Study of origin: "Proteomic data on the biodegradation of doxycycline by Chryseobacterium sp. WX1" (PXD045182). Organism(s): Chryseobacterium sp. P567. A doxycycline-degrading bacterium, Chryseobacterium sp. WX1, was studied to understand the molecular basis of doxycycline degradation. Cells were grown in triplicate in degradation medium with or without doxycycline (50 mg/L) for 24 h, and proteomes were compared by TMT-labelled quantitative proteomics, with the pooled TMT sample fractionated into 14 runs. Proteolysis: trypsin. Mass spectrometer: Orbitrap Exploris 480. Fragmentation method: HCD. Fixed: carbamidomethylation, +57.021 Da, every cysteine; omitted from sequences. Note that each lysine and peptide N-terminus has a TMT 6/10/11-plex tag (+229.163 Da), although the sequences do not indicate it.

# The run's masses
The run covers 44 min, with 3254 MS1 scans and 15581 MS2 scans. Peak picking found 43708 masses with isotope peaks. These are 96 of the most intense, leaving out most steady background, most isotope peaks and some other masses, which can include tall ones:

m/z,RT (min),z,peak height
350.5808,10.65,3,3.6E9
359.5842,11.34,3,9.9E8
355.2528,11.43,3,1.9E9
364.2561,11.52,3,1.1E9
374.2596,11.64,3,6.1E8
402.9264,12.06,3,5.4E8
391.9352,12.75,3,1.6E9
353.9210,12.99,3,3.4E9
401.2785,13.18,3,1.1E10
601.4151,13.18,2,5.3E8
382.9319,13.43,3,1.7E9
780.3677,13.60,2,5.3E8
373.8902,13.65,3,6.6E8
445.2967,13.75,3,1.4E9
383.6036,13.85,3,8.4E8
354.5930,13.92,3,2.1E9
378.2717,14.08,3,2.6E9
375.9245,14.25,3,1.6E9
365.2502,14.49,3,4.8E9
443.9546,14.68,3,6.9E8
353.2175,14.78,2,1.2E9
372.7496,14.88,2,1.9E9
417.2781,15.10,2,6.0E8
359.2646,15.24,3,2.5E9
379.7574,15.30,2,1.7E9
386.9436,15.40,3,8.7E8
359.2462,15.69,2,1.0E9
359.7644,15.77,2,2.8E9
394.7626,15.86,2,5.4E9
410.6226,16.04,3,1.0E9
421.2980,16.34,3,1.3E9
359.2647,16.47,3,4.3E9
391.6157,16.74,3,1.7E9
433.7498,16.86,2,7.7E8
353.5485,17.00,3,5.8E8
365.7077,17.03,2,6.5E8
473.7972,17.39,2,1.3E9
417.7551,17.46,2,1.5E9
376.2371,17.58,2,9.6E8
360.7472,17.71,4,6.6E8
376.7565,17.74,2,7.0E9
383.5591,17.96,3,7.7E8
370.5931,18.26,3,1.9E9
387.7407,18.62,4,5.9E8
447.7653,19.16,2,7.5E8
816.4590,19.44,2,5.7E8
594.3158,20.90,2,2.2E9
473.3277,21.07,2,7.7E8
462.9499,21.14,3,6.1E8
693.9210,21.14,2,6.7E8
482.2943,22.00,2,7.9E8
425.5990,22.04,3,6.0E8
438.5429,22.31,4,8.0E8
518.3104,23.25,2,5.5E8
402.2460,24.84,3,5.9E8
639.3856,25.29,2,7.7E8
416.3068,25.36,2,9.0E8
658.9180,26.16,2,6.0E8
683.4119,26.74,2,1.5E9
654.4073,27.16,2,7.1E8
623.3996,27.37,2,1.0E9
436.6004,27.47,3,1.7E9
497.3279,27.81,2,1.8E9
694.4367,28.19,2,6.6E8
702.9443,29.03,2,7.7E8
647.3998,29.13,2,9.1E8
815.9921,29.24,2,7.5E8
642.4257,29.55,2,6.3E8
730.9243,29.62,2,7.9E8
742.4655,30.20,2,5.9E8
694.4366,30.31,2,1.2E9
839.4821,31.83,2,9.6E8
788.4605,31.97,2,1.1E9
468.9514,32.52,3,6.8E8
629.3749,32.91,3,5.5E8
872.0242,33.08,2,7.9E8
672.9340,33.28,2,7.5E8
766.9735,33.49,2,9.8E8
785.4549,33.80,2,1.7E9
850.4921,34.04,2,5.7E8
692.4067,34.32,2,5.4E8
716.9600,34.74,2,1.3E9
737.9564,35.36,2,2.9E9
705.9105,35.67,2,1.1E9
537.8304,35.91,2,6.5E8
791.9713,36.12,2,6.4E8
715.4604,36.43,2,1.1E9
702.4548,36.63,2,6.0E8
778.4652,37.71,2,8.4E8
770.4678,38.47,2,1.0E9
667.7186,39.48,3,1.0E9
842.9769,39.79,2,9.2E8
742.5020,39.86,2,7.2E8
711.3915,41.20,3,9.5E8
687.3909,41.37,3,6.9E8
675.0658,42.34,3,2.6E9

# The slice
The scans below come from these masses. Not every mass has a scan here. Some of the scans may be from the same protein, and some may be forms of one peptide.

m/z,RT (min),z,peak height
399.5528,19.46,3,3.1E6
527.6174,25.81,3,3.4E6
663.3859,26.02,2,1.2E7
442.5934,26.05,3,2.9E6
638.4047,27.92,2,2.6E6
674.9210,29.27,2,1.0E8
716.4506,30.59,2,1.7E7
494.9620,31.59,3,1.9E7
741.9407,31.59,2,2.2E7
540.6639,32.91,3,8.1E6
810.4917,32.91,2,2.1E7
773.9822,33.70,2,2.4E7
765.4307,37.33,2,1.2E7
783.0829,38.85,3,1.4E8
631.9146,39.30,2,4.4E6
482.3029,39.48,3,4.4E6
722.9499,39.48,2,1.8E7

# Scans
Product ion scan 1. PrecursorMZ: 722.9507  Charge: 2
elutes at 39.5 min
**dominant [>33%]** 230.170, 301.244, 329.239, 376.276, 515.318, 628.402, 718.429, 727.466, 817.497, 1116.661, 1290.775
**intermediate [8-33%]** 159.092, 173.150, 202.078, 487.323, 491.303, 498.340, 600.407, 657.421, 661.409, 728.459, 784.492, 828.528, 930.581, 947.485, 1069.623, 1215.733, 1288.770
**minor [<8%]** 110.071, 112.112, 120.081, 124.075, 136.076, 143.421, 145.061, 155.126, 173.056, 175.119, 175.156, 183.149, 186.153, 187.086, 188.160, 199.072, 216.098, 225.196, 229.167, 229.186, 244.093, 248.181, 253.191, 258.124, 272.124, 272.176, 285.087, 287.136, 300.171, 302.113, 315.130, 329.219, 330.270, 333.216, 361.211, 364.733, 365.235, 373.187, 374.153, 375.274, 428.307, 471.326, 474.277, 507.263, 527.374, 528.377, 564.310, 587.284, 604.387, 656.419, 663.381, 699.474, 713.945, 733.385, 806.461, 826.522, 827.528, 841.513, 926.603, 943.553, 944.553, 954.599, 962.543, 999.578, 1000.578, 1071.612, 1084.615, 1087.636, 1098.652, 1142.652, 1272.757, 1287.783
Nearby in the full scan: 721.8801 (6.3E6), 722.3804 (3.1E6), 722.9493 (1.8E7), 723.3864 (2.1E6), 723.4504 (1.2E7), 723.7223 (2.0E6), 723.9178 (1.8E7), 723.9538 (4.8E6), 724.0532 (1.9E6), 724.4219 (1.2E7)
Likeliest peptide: VWIVGGLDK
Reliability: confident, 99%
Source protein: UDP-N-acetylmuramoylalanine--D-glutamate ligase (murD, A0A411DSA5, Chryseobacterium indologenes)
Identified fragments: 230.170 is whole tag | 329.239 is b1 | 376.276 is y1 | 515.318 is b2 | 718.429 is y5 | 817.497 is y6 | 628.402 is b3 | 1116.661 is y8 | 301.244 is a1 | 727.466 is b4 | 930.581 is y7 | 1069.623 is b8 | 159.092 is imm W | 661.409 is y4 | 491.303 is y2 | 600.407 is a3 | 784.492 is b5 | 487.323 is a2 | 841.513 is b6 | 272.176 is internal-WI-CO | 954.599 is b7 | 604.387 is y3 | 300.171 is internal-WI | 713.945 is prec-H2O²⁺ | 699.474 is a4 | 926.603 is a7 | 474.277 is y2-NH3 | 1098.652 is y8-H2O

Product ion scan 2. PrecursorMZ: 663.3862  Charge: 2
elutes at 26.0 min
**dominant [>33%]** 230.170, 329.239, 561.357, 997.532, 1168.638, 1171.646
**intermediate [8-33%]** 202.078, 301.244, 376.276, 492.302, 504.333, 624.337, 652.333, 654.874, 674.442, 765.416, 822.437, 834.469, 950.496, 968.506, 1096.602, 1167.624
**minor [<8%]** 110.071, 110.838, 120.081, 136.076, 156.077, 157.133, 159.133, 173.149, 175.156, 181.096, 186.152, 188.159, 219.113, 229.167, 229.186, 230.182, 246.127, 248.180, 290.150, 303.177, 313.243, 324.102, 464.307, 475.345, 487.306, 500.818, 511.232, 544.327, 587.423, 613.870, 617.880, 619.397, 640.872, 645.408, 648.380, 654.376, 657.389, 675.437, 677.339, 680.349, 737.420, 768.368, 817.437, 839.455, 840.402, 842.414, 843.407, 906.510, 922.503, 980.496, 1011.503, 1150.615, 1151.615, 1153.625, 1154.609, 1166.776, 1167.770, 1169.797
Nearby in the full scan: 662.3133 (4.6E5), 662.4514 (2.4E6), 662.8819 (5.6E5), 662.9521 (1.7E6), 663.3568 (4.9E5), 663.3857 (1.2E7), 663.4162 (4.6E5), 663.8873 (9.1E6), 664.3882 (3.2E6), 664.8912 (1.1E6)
Likeliest peptide: VYCLGQK
Reliability: confident, 99%
Source protein: ATP-grasp domain-containing protein (EU348_07500, A0A411DL99, Chryseobacterium indologenes)
Identified fragments: 230.170 is whole tag | 997.532 is y6 | 329.239 is b1 | 561.357 is y3 | 376.276 is y1 | 301.244 is a1 | 834.469 is y5 | 652.333 is b3 | 492.302 is b2 | 674.442 is y4 | 765.416 is b4 | 950.496 is b6 | 504.333 is y2 | 822.437 is b5 | 624.337 is a3 | 654.874 is prec-NH3²⁺ | 737.420 is a4 | 922.503 is a6 | 464.307 is a2 | 324.102 is internal-YC | 136.076 is imm Y | 654.376 is prec-H2O²⁺ | 487.306 is y2-NH3 | 817.437 is y5-NH3 | 544.327 is y3-NH3

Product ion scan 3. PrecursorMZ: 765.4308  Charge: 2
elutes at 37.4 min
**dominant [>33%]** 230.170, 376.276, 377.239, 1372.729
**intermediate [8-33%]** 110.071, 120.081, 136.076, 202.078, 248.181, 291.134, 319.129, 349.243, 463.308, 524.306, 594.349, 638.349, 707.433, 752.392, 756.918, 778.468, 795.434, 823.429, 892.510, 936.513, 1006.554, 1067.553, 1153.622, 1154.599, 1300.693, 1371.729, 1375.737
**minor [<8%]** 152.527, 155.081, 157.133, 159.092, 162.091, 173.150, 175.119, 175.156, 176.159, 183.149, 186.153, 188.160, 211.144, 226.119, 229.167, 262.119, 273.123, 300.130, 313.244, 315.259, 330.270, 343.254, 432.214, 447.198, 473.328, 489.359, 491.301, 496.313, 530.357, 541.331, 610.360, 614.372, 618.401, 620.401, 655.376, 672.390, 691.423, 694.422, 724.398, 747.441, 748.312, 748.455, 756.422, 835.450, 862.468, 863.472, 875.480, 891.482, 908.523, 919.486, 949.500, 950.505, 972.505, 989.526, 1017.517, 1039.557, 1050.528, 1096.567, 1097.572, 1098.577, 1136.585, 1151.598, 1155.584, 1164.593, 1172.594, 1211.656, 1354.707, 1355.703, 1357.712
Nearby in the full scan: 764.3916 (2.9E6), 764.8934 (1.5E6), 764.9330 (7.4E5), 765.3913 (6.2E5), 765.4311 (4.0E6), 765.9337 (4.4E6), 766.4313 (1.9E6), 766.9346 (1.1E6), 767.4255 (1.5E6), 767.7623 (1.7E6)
Likeliest peptide: FFNNALMSK
Reliability: confident, 99%
Source protein: ATP-grasp domain-containing protein (EU348_07500, A0A411DL99, Chryseobacterium indologenes)
Identified fragments: 230.170 is whole tag | 376.276 is y1 | 377.239 is b1 | 823.429 is b5 | 756.918 is prec-NH3²⁺ | 463.308 is y2 | 936.513 is b6 | 594.349 is y3 | 1153.622 is y8 | 752.392 is b4 | 707.433 is y4 | 778.468 is y5 | 349.243 is a1 | 120.081 is imm F | 1006.554 is y7 | 638.349 is b3 | 524.306 is b2 | 1067.553 is b7 | 892.510 is y6 | 795.434 is a5 | 724.398 is a4 | 756.422 is prec-H2O²⁺ | 496.313 is a2 | 908.523 is a6 | 610.360 is a3 | 1039.557 is a7 | 875.480 is y6-NH3 | 919.486 is b6-NH3 | 989.526 is y7-NH3 | 447.198 is internal-FNNA | 1136.585 is b8-H2O | 1050.528 is b7-NH3 | 300.130 is internal-NNA | 262.119 is internal-FN

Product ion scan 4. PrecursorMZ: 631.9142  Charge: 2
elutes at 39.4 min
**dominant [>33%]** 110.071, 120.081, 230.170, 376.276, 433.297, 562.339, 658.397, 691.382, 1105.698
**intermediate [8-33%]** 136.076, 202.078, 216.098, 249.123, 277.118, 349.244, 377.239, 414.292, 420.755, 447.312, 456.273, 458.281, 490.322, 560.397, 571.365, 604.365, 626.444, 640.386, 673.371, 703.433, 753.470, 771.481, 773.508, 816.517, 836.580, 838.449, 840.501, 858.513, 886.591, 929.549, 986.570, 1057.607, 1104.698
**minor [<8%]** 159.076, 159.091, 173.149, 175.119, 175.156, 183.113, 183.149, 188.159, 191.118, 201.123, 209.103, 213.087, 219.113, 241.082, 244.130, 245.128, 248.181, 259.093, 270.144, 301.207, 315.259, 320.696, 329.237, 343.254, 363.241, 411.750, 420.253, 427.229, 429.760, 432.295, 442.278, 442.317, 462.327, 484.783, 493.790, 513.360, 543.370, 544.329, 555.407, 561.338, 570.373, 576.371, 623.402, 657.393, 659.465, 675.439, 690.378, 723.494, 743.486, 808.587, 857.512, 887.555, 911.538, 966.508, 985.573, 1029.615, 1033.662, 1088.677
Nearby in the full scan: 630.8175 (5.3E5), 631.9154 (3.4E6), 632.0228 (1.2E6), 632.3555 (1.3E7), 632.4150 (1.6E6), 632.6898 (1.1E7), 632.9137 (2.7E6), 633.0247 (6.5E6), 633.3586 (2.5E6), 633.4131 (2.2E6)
Likeliest peptide: FLNVLAK
Reliability: confident, 98%
Source protein: 1-acyl-sn-glycerol-3-phosphate acyltransferase (EU348_03165, A0A411DIK5, Chryseobacterium indologenes)
Identified fragments: 120.081 is imm F | 230.170 is whole tag | 376.276 is y1 | 377.239 is b1 | 604.365 is b3 | 560.397 is y3 | 703.433 is b4 | 886.591 is y6 | 447.312 is y2 | 773.508 is y5 | 816.517 is b5 | 490.322 is b2 | 349.244 is a1 | 659.465 is y4 | 675.439 is a4 | 623.402 is prec-NH3²⁺ | 887.555 is b6 | 462.327 is a2 | 543.370 is y3-NH3 | 576.371 is a3

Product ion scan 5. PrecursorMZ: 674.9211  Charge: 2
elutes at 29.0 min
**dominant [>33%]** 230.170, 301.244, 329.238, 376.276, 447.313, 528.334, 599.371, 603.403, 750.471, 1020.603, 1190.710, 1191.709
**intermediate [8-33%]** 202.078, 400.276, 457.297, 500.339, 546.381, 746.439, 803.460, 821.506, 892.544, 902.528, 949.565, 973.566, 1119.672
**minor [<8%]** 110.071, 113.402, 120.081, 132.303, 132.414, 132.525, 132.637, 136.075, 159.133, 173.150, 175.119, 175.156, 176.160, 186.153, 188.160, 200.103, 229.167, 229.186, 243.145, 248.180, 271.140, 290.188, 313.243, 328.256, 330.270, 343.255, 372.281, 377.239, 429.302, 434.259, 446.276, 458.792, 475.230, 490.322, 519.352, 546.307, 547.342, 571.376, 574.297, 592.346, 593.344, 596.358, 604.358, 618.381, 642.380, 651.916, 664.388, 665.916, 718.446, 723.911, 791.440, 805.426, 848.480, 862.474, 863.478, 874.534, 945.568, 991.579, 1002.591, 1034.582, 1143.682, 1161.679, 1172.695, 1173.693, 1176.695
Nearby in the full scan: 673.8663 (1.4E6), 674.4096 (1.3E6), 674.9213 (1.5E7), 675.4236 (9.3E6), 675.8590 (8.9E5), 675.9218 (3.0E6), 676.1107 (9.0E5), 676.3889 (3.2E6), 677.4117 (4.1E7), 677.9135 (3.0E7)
Likeliest peptide: VAGAAFGVAK
Reliability: confident, 99%
Source protein: Periplasmic chaperone PpiD (EU348_13335, A0A411DP82, Chryseobacterium indologenes)
Identified fragments: 230.170 is whole tag | 1020.603 is y9 | 329.238 is b1 | 301.244 is a1 | 599.371 is b5 | 376.276 is y1 | 447.313 is y2 | 528.334 is b4 | 603.403 is y4 | 750.471 is y5 | 949.565 is y8 | 803.460 is b7 | 400.276 is b2 | 821.506 is y6 | 902.528 is b8 | 746.439 is b6 | 457.297 is b3 | 973.566 is b9 | 500.339 is a4 | 892.544 is y7 | 546.381 is y3 | 874.534 is a8 | 665.916 is prec-H2O²⁺ | 571.376 is a5 | 718.446 is a6 | 372.281 is a2 | 120.081 is imm F | 200.103 is internal-AGA | 271.140 is internal-AGAA | 429.302 is a3 | 945.568 is a9

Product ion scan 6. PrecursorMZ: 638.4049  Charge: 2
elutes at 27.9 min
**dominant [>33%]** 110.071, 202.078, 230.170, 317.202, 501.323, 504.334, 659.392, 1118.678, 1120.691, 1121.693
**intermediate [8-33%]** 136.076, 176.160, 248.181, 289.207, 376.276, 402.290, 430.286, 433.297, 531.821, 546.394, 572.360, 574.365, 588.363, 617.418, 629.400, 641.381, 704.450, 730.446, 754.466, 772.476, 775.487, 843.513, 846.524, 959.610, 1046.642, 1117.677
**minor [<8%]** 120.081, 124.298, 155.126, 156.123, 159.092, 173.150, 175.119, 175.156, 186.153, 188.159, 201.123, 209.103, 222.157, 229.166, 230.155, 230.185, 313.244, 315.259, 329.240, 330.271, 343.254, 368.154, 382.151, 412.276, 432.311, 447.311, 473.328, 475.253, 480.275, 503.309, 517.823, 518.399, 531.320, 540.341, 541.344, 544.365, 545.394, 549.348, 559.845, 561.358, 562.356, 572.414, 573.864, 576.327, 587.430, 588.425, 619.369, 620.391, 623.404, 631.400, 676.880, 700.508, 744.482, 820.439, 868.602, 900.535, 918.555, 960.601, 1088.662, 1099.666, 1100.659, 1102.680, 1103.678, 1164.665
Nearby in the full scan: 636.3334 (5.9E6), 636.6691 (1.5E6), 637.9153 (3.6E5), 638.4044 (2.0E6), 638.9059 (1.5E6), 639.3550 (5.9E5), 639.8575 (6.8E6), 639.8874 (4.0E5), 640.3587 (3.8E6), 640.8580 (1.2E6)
Likeliest peptide: SLAASIAGK
Reliability: confident, 99%
Source protein: UDP-N-acetylmuramoylalanine--D-glutamate ligase (murD, A0A411DSA5, Chryseobacterium indologenes)
Identified fragments: 230.170 is whole tag | 504.334 is y3 | 501.323 is b3 | 659.392 is b5 | 317.202 is b1 | 376.276 is y1 | 572.360 is b4 | 704.450 is y5 | 430.286 is b2 | 846.524 is y7 | 433.297 is y2 | 775.487 is y6 | 843.513 is b7 | 629.400 is prec-H2O²⁺ | 617.418 is y4 | 772.476 is b6 | 959.610 is y8 | 402.290 is a2 | 754.466 is b6-H2O | 289.207 is a1 | 641.381 is b5-H2O | 473.328 is a3 | 900.535 is b8 | 744.482 is a6 | 631.400 is a5 | 412.276 is b2-H2O | 544.365 is a4 | 201.123 is internal-SI

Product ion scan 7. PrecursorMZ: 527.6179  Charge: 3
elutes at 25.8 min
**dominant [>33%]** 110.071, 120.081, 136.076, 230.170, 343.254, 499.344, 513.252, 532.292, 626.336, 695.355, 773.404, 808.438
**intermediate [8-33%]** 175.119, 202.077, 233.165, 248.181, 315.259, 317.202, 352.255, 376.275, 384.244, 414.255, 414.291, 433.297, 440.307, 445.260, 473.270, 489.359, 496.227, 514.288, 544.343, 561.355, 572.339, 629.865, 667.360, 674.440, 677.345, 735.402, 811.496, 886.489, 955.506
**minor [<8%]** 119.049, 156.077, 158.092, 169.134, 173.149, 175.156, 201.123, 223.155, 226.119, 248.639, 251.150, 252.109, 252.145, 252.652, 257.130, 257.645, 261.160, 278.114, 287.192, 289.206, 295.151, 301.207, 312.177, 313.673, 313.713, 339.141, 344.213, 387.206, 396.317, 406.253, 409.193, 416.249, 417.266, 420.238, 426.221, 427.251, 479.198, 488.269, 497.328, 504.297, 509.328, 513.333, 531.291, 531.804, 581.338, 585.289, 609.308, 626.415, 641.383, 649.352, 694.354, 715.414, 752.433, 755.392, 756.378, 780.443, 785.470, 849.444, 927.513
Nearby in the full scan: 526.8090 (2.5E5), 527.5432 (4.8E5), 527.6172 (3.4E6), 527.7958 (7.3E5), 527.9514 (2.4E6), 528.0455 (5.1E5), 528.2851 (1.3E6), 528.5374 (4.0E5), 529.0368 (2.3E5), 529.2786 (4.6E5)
Likeliest peptide: NTSYLFISNHR
Reliability: confident, 99%
Source protein: 1-acyl-sn-glycerol-3-phosphate acyltransferase (EU348_03165, A0A411DIK5, Chryseobacterium indologenes)
Identified fragments: 136.076 is imm Y | 120.081 is imm F | 695.355 is b4 | 513.252 is y4 | 532.292 is b3 | 773.404 is y6 | 626.336 is y5 | 808.438 is b5 | 110.071 is imm H | 230.170 is whole tag | 175.119 is y1 | 667.360 is a4 | 445.260 is b2 | 677.345 is b4-H2O | 955.506 is b6 | 233.165 is internal-LF-CO | 886.489 is y7 | 496.227 is y4-NH3 | 312.177 is y2 | 426.221 is y3 | 780.443 is a5 | 756.378 is y6-NH3 | 344.213 is b1 | 295.151 is y2-NH3 | 252.109 is internal-NH | 504.297 is a3 | 609.308 is y5-NH3 | 201.123 is internal-IS | 409.193 is y3-NH3 | 158.092 is y1-NH3 | 927.513 is a6 | 313.673 is y5²⁺ | 755.392 is y6-H2O | 261.160 is internal-LF | 339.141 is internal-SNH | 417.266 is a2 | 387.206 is y6²⁺ | 427.251 is b2-H2O | 257.130 is y4²⁺

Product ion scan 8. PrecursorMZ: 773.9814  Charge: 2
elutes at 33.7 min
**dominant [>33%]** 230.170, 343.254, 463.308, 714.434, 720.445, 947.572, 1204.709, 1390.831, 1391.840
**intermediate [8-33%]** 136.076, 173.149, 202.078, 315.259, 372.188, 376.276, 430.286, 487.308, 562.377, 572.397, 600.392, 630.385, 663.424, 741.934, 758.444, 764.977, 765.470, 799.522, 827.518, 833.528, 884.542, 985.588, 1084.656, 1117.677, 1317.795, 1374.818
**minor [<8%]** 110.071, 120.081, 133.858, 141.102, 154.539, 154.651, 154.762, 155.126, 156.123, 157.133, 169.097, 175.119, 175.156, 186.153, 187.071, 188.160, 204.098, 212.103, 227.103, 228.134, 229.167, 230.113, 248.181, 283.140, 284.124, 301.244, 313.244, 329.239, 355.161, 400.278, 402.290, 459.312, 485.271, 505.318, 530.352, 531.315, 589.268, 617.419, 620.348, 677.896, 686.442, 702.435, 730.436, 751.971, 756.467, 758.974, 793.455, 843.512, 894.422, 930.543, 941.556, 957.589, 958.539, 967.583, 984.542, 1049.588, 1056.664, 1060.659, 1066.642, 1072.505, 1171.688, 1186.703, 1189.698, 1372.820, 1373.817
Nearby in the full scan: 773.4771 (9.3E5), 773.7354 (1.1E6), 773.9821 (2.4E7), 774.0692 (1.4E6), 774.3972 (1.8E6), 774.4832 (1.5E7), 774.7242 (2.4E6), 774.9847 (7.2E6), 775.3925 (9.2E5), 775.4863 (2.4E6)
Likeliest peptide: LSGINIGTVSK
Reliability: confident, 99%
Source protein: MCE family protein (EU348_21815, A0A411DTN3, Chryseobacterium indologenes)
Identified fragments: 230.170 is whole tag | 720.445 is y5 | 714.434 is b5 | 343.254 is b1 | 463.308 is y2 | 1204.709 is y10 | 947.572 is y7 | 376.276 is y1 | 487.308 is b3 | 600.392 is b4 | 765.470 is prec-NH3²⁺ | 315.259 is a1 | 827.518 is b6 | 764.977 is prec-H2O²⁺ | 572.397 is a4 | 430.286 is b2 | 833.528 is y6 | 985.588 is b8 | 562.377 is y3 | 1117.677 is y9 | 1084.656 is b9 | 663.424 is y4 | 884.542 is b7 | 799.522 is a6 | 372.188 is internal-SGIN | 1171.688 is b10 | 1060.659 is y8 | 686.442 is a5 | 1066.642 is b9-H2O | 957.589 is a8 | 967.583 is b8-H2O | 402.290 is a2 | 1186.703 is y10-H2O | 1056.664 is a9 | 930.543 is y7-NH3 | 228.134 is internal-IN | 702.435 is y5-H2O | 459.312 is a3

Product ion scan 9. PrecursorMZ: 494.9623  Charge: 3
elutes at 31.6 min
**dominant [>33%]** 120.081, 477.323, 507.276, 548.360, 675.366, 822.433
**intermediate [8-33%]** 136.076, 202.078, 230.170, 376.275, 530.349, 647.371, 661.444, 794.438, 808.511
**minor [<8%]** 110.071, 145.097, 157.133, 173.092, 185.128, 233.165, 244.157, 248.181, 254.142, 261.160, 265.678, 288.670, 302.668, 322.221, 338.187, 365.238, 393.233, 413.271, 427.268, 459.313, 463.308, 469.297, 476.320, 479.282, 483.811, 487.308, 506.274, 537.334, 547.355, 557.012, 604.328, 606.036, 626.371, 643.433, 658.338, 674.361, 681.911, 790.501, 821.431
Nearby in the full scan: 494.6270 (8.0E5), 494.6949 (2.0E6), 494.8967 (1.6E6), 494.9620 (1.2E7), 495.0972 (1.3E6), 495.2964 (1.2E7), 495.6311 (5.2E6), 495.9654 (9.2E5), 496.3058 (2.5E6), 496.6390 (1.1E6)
Likeliest peptide: YNPAFIATK
Reliability: confident, 99%
Source protein: Gfo/Idh/MocA family oxidoreductase (EG352_06145, A0A1Z3W1Z0, Chryseobacterium indologenes)
Identified fragments: 507.276 is b2 | 120.081 is imm F | 675.366 is b4 | 548.360 is y3 | 477.323 is y2 | 822.433 is b5 | 530.349 is y3-H2O | 376.275 is y1 | 230.170 is whole tag | 661.444 is y4 | 647.371 is a4 | 794.438 is a5 | 136.076 is imm Y | 808.511 is y5 | 393.233 is b1 | 233.165 is internal-FI-CO | 643.433 is y4-H2O | 604.328 is b3 | 790.501 is y5-H2O | 459.313 is y2-H2O | 265.678 is y3-H2O²⁺ | 479.282 is a2 | 322.221 is y4-H2O²⁺ | 261.160 is internal-FI | 157.133 is internal-IA-CO | 185.128 is internal-IA | 365.238 is a1 | 658.338 is b4-NH3 | 173.092 is internal-AT | 145.097 is internal-AT-CO

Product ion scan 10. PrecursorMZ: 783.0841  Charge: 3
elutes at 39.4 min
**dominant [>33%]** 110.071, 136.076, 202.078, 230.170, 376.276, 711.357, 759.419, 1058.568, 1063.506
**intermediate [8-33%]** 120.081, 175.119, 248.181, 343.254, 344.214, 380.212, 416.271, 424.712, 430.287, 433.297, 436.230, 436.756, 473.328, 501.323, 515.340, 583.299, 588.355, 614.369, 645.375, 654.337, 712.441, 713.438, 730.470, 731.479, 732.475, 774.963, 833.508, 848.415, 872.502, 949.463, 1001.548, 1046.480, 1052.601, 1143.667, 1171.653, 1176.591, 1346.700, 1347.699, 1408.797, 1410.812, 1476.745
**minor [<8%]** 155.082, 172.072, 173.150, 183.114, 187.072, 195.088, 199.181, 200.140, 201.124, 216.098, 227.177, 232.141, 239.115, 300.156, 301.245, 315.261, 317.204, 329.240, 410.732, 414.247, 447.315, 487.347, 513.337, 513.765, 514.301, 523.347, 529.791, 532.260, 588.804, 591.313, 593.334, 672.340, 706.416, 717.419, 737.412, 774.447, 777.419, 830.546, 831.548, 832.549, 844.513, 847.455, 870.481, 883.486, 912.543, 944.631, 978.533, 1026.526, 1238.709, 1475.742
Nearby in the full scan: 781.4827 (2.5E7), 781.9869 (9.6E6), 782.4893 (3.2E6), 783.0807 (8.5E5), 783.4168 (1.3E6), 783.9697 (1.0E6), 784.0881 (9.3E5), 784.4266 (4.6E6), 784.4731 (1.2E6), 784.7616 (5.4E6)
Likeliest peptide: SLASGNIEGLINTHGAFGFGR
Reliability: confident, 99%
Source protein: cytochrome-c oxidase (ccoN, A0A411DP13, Chryseobacterium indologenes)
Identified fragments: 759.419 is b6 | 230.170 is whole tag | 110.071 is imm H | 711.357 is y7 | 1058.568 is b9 | 1063.506 is y10 | 120.081 is imm F | 848.415 is y8 | 501.323 is b3 | 1176.591 is y11 | 872.502 is b7 | 949.463 is y9 | 1171.653 is b10 | 645.375 is b5 | 588.355 is b4 | 1001.548 is b8 | 424.712 is y8²⁺ | 654.337 is y6 | 430.287 is b2 | 473.328 is a3 | 1347.699 is y13 isotope | 1046.480 is y10-NH3 | 1346.700 is y13 | 175.119 is y1 | 583.299 is y5 | 1476.745 is y14 isotope | 436.230 is y4 | 844.513 is a7 | 1475.742 is y14 | 199.181 is internal-LI-CO | 195.088 is internal-HG | 317.204 is b1 | 300.156 is internal-IEG | 216.098 is internal-NT | 172.072 is internal-GN | 588.804 is y11²⁺ | 532.260 is y10²⁺ | 239.115 is internal-TH | 232.141 is y2 | 847.455 is b15²⁺ | 187.072 is internal-EG | 227.177 is internal-LI

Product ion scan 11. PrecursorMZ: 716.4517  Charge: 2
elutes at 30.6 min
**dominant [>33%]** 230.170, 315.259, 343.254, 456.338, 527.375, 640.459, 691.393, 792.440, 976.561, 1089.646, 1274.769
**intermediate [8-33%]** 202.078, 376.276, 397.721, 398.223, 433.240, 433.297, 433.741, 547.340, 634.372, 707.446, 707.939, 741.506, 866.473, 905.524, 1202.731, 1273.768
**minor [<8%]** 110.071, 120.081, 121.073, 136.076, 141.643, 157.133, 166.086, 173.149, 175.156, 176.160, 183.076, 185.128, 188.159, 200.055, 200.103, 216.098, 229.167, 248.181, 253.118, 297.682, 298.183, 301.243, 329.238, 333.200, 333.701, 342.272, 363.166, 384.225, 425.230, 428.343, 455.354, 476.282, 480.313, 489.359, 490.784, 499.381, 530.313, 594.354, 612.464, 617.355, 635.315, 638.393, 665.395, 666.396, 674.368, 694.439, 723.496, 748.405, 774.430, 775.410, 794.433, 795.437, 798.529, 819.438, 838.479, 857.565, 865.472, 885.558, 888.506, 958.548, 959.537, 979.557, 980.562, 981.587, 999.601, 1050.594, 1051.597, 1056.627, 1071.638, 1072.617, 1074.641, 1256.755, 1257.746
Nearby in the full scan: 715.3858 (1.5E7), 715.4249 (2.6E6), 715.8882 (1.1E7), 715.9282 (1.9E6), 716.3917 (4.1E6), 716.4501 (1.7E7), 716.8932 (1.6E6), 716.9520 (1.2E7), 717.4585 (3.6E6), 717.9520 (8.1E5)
Likeliest peptide: IIAITGSNGK
Reliability: confident, 99%
Source protein: UDP-N-acetylmuramoylalanine--D-glutamate ligase (murD, A0A411DSA5, Chryseobacterium indologenes)
Identified fragments: 230.170 is whole tag | 343.254 is b1 | 527.375 is b3 | 792.440 is y6 | 456.338 is b2 | 976.561 is y8 | 1089.646 is y9 | 315.259 is a1 | 691.393 is y5 | 640.459 is b4 | 905.524 is y7 | 376.276 is y1 | 433.297 is y2 | 741.506 is b5 | 707.939 is prec-NH3²⁺ | 547.340 is y3 | 634.372 is y4 | 707.446 is prec-H2O²⁺ | 428.343 is a2 | 612.464 is a4 | 798.529 is b6 | 885.558 is b7 | 499.381 is a3 | 999.601 is b8 | 185.128 is internal-IA | 157.133 is internal-IA-CO | 1072.617 is y9-NH3 | 1056.627 is b9 | 959.537 is y8-NH3 | 774.430 is y6-H2O | 1071.638 is y9-H2O | 775.410 is y6-NH3 | 958.548 is y8-H2O | 530.313 is y3-NH3 | 723.496 is b5-H2O | 857.565 is a7 | 888.506 is y7-NH3 | 981.587 is b8-H2O | 674.368 is y5-NH3

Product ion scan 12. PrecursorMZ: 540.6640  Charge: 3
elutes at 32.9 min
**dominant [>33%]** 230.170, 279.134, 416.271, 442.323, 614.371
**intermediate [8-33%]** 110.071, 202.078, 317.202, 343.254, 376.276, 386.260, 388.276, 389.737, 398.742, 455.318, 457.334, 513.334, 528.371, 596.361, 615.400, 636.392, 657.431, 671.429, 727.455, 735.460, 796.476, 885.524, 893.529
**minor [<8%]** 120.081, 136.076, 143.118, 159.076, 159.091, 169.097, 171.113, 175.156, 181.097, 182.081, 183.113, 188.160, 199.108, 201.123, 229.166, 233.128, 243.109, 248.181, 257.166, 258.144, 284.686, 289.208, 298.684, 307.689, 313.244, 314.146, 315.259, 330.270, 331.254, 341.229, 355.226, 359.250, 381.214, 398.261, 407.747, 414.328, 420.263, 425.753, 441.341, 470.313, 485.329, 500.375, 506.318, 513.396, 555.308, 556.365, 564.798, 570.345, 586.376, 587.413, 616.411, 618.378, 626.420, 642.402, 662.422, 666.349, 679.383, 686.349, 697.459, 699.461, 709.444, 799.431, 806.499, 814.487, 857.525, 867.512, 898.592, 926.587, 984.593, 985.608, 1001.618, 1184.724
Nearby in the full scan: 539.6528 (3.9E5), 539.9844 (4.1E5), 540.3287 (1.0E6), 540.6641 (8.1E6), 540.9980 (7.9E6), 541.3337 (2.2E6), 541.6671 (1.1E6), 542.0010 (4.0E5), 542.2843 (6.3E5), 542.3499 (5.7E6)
Likeliest peptide: SVPTISAVKPY
Reliability: confident, 99%
Source protein: cytochrome-c oxidase (ccoN, A0A411DP13, Chryseobacterium indologenes)
Identified fragments: 230.170 is whole tag | 279.134 is y2 | 614.371 is b4 | 416.271 is b2 | 596.361 is b4-H2O | 671.429 is b9²⁺ | 615.400 is internal-SAVK | 317.202 is b1 | 457.334 is internal-VK | 636.392 is y3 | 528.371 is internal-AVK | 727.455 is b5 | 388.276 is a2 | 455.318 is internal-KP | 796.476 is b6-H2O | 885.524 is b7 | 735.460 is y4 | 893.529 is y6 | 814.487 is b6 | 586.376 is a4 | 699.461 is a5 | 159.076 is internal-SA | 984.593 is b8 | 806.499 is y5 | 485.329 is a3 | 136.076 is imm Y | 183.113 is internal-IS-H2O | 618.378 is y3-H2O | 398.261 is b2-H2O | 181.097 is internal-PT-H2O | 709.444 is b5-H2O | 867.512 is b7-H2O | 199.108 is internal-PT | 182.081 is y1 | 201.123 is internal-IS | 662.422 is b9-H2O²⁺ | 289.208 is a1 | 171.113 is internal-AV | 143.118 is internal-AV-CO | 258.144 is internal-SAV | 857.525 is a7

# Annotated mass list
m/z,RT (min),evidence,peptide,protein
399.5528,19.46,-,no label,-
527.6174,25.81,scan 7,NTSYLFISNHR,1-acyl-sn-glycerol-3-phosphate acyltransferase (A0A411DIK5)
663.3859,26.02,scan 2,VYCLGQK,ATP-grasp domain-containing protein (A0A411DL99)
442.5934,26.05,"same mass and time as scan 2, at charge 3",VYCLGQK,ATP-grasp domain-containing protein (A0A411DL99)
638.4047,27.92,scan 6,SLAASIAGK,murD
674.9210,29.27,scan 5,VAGAAFGVAK,Periplasmic chaperone PpiD (A0A411DP82)
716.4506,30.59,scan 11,IIAITGSNGK,murD
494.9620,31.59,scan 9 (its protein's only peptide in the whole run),YNPAFIATK,Gfo/Idh/MocA family oxidoreductase (A0A1Z3W1Z0) (rests on one peptide)
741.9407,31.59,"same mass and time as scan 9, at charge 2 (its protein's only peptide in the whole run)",YNPAFIATK,Gfo/Idh/MocA family oxidoreductase (A0A1Z3W1Z0) (rests on one peptide)
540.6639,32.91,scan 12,SVPTISAVKPY,ccoN
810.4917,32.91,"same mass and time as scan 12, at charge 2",SVPTISAVKPY,ccoN
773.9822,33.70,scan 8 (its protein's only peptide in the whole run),LSGINIGTVSK,MCE family protein (A0A411DTN3) (rests on one peptide)
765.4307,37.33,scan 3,FFNNALMSK,ATP-grasp domain-containing protein (A0A411DL99)
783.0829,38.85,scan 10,SLASGNIEGLINTHGAFGFGR,ccoN
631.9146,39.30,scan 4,FLNVLAK,1-acyl-sn-glycerol-3-phosphate acyltransferase (A0A411DIK5)
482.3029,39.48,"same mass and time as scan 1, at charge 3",VWIVGGLDK,murD
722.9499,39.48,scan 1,VWIVGGLDK,murD

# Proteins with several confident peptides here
- Scans 1, 6 and 11: 3 peptides of UDP-N-acetylmuramoylalanine--D-glutamate ligase (murD, A0A411DSA5, Chryseobacterium indologenes). These scans cover residues 103-112, 277-285 and 343-351 of its 445 residues.
- Scans 2 and 3: 2 peptides of ATP-grasp domain-containing protein (EU348_07500, A0A411DL99, Chryseobacterium indologenes). These scans cover residues 90-98 and 191-197 of its 317 residues.
- Scans 4 and 7: 2 peptides of 1-acyl-sn-glycerol-3-phosphate acyltransferase (EU348_03165, A0A411DIK5, Chryseobacterium indologenes). These scans cover residues 88-98 and 132-138 of its 380 residues.
- Scans 10 and 12: 2 peptides of cytochrome-c oxidase (ccoN, A0A411DP13, Chryseobacterium indologenes). These scans cover residues 57-77 and 548-558 of its 753 residues.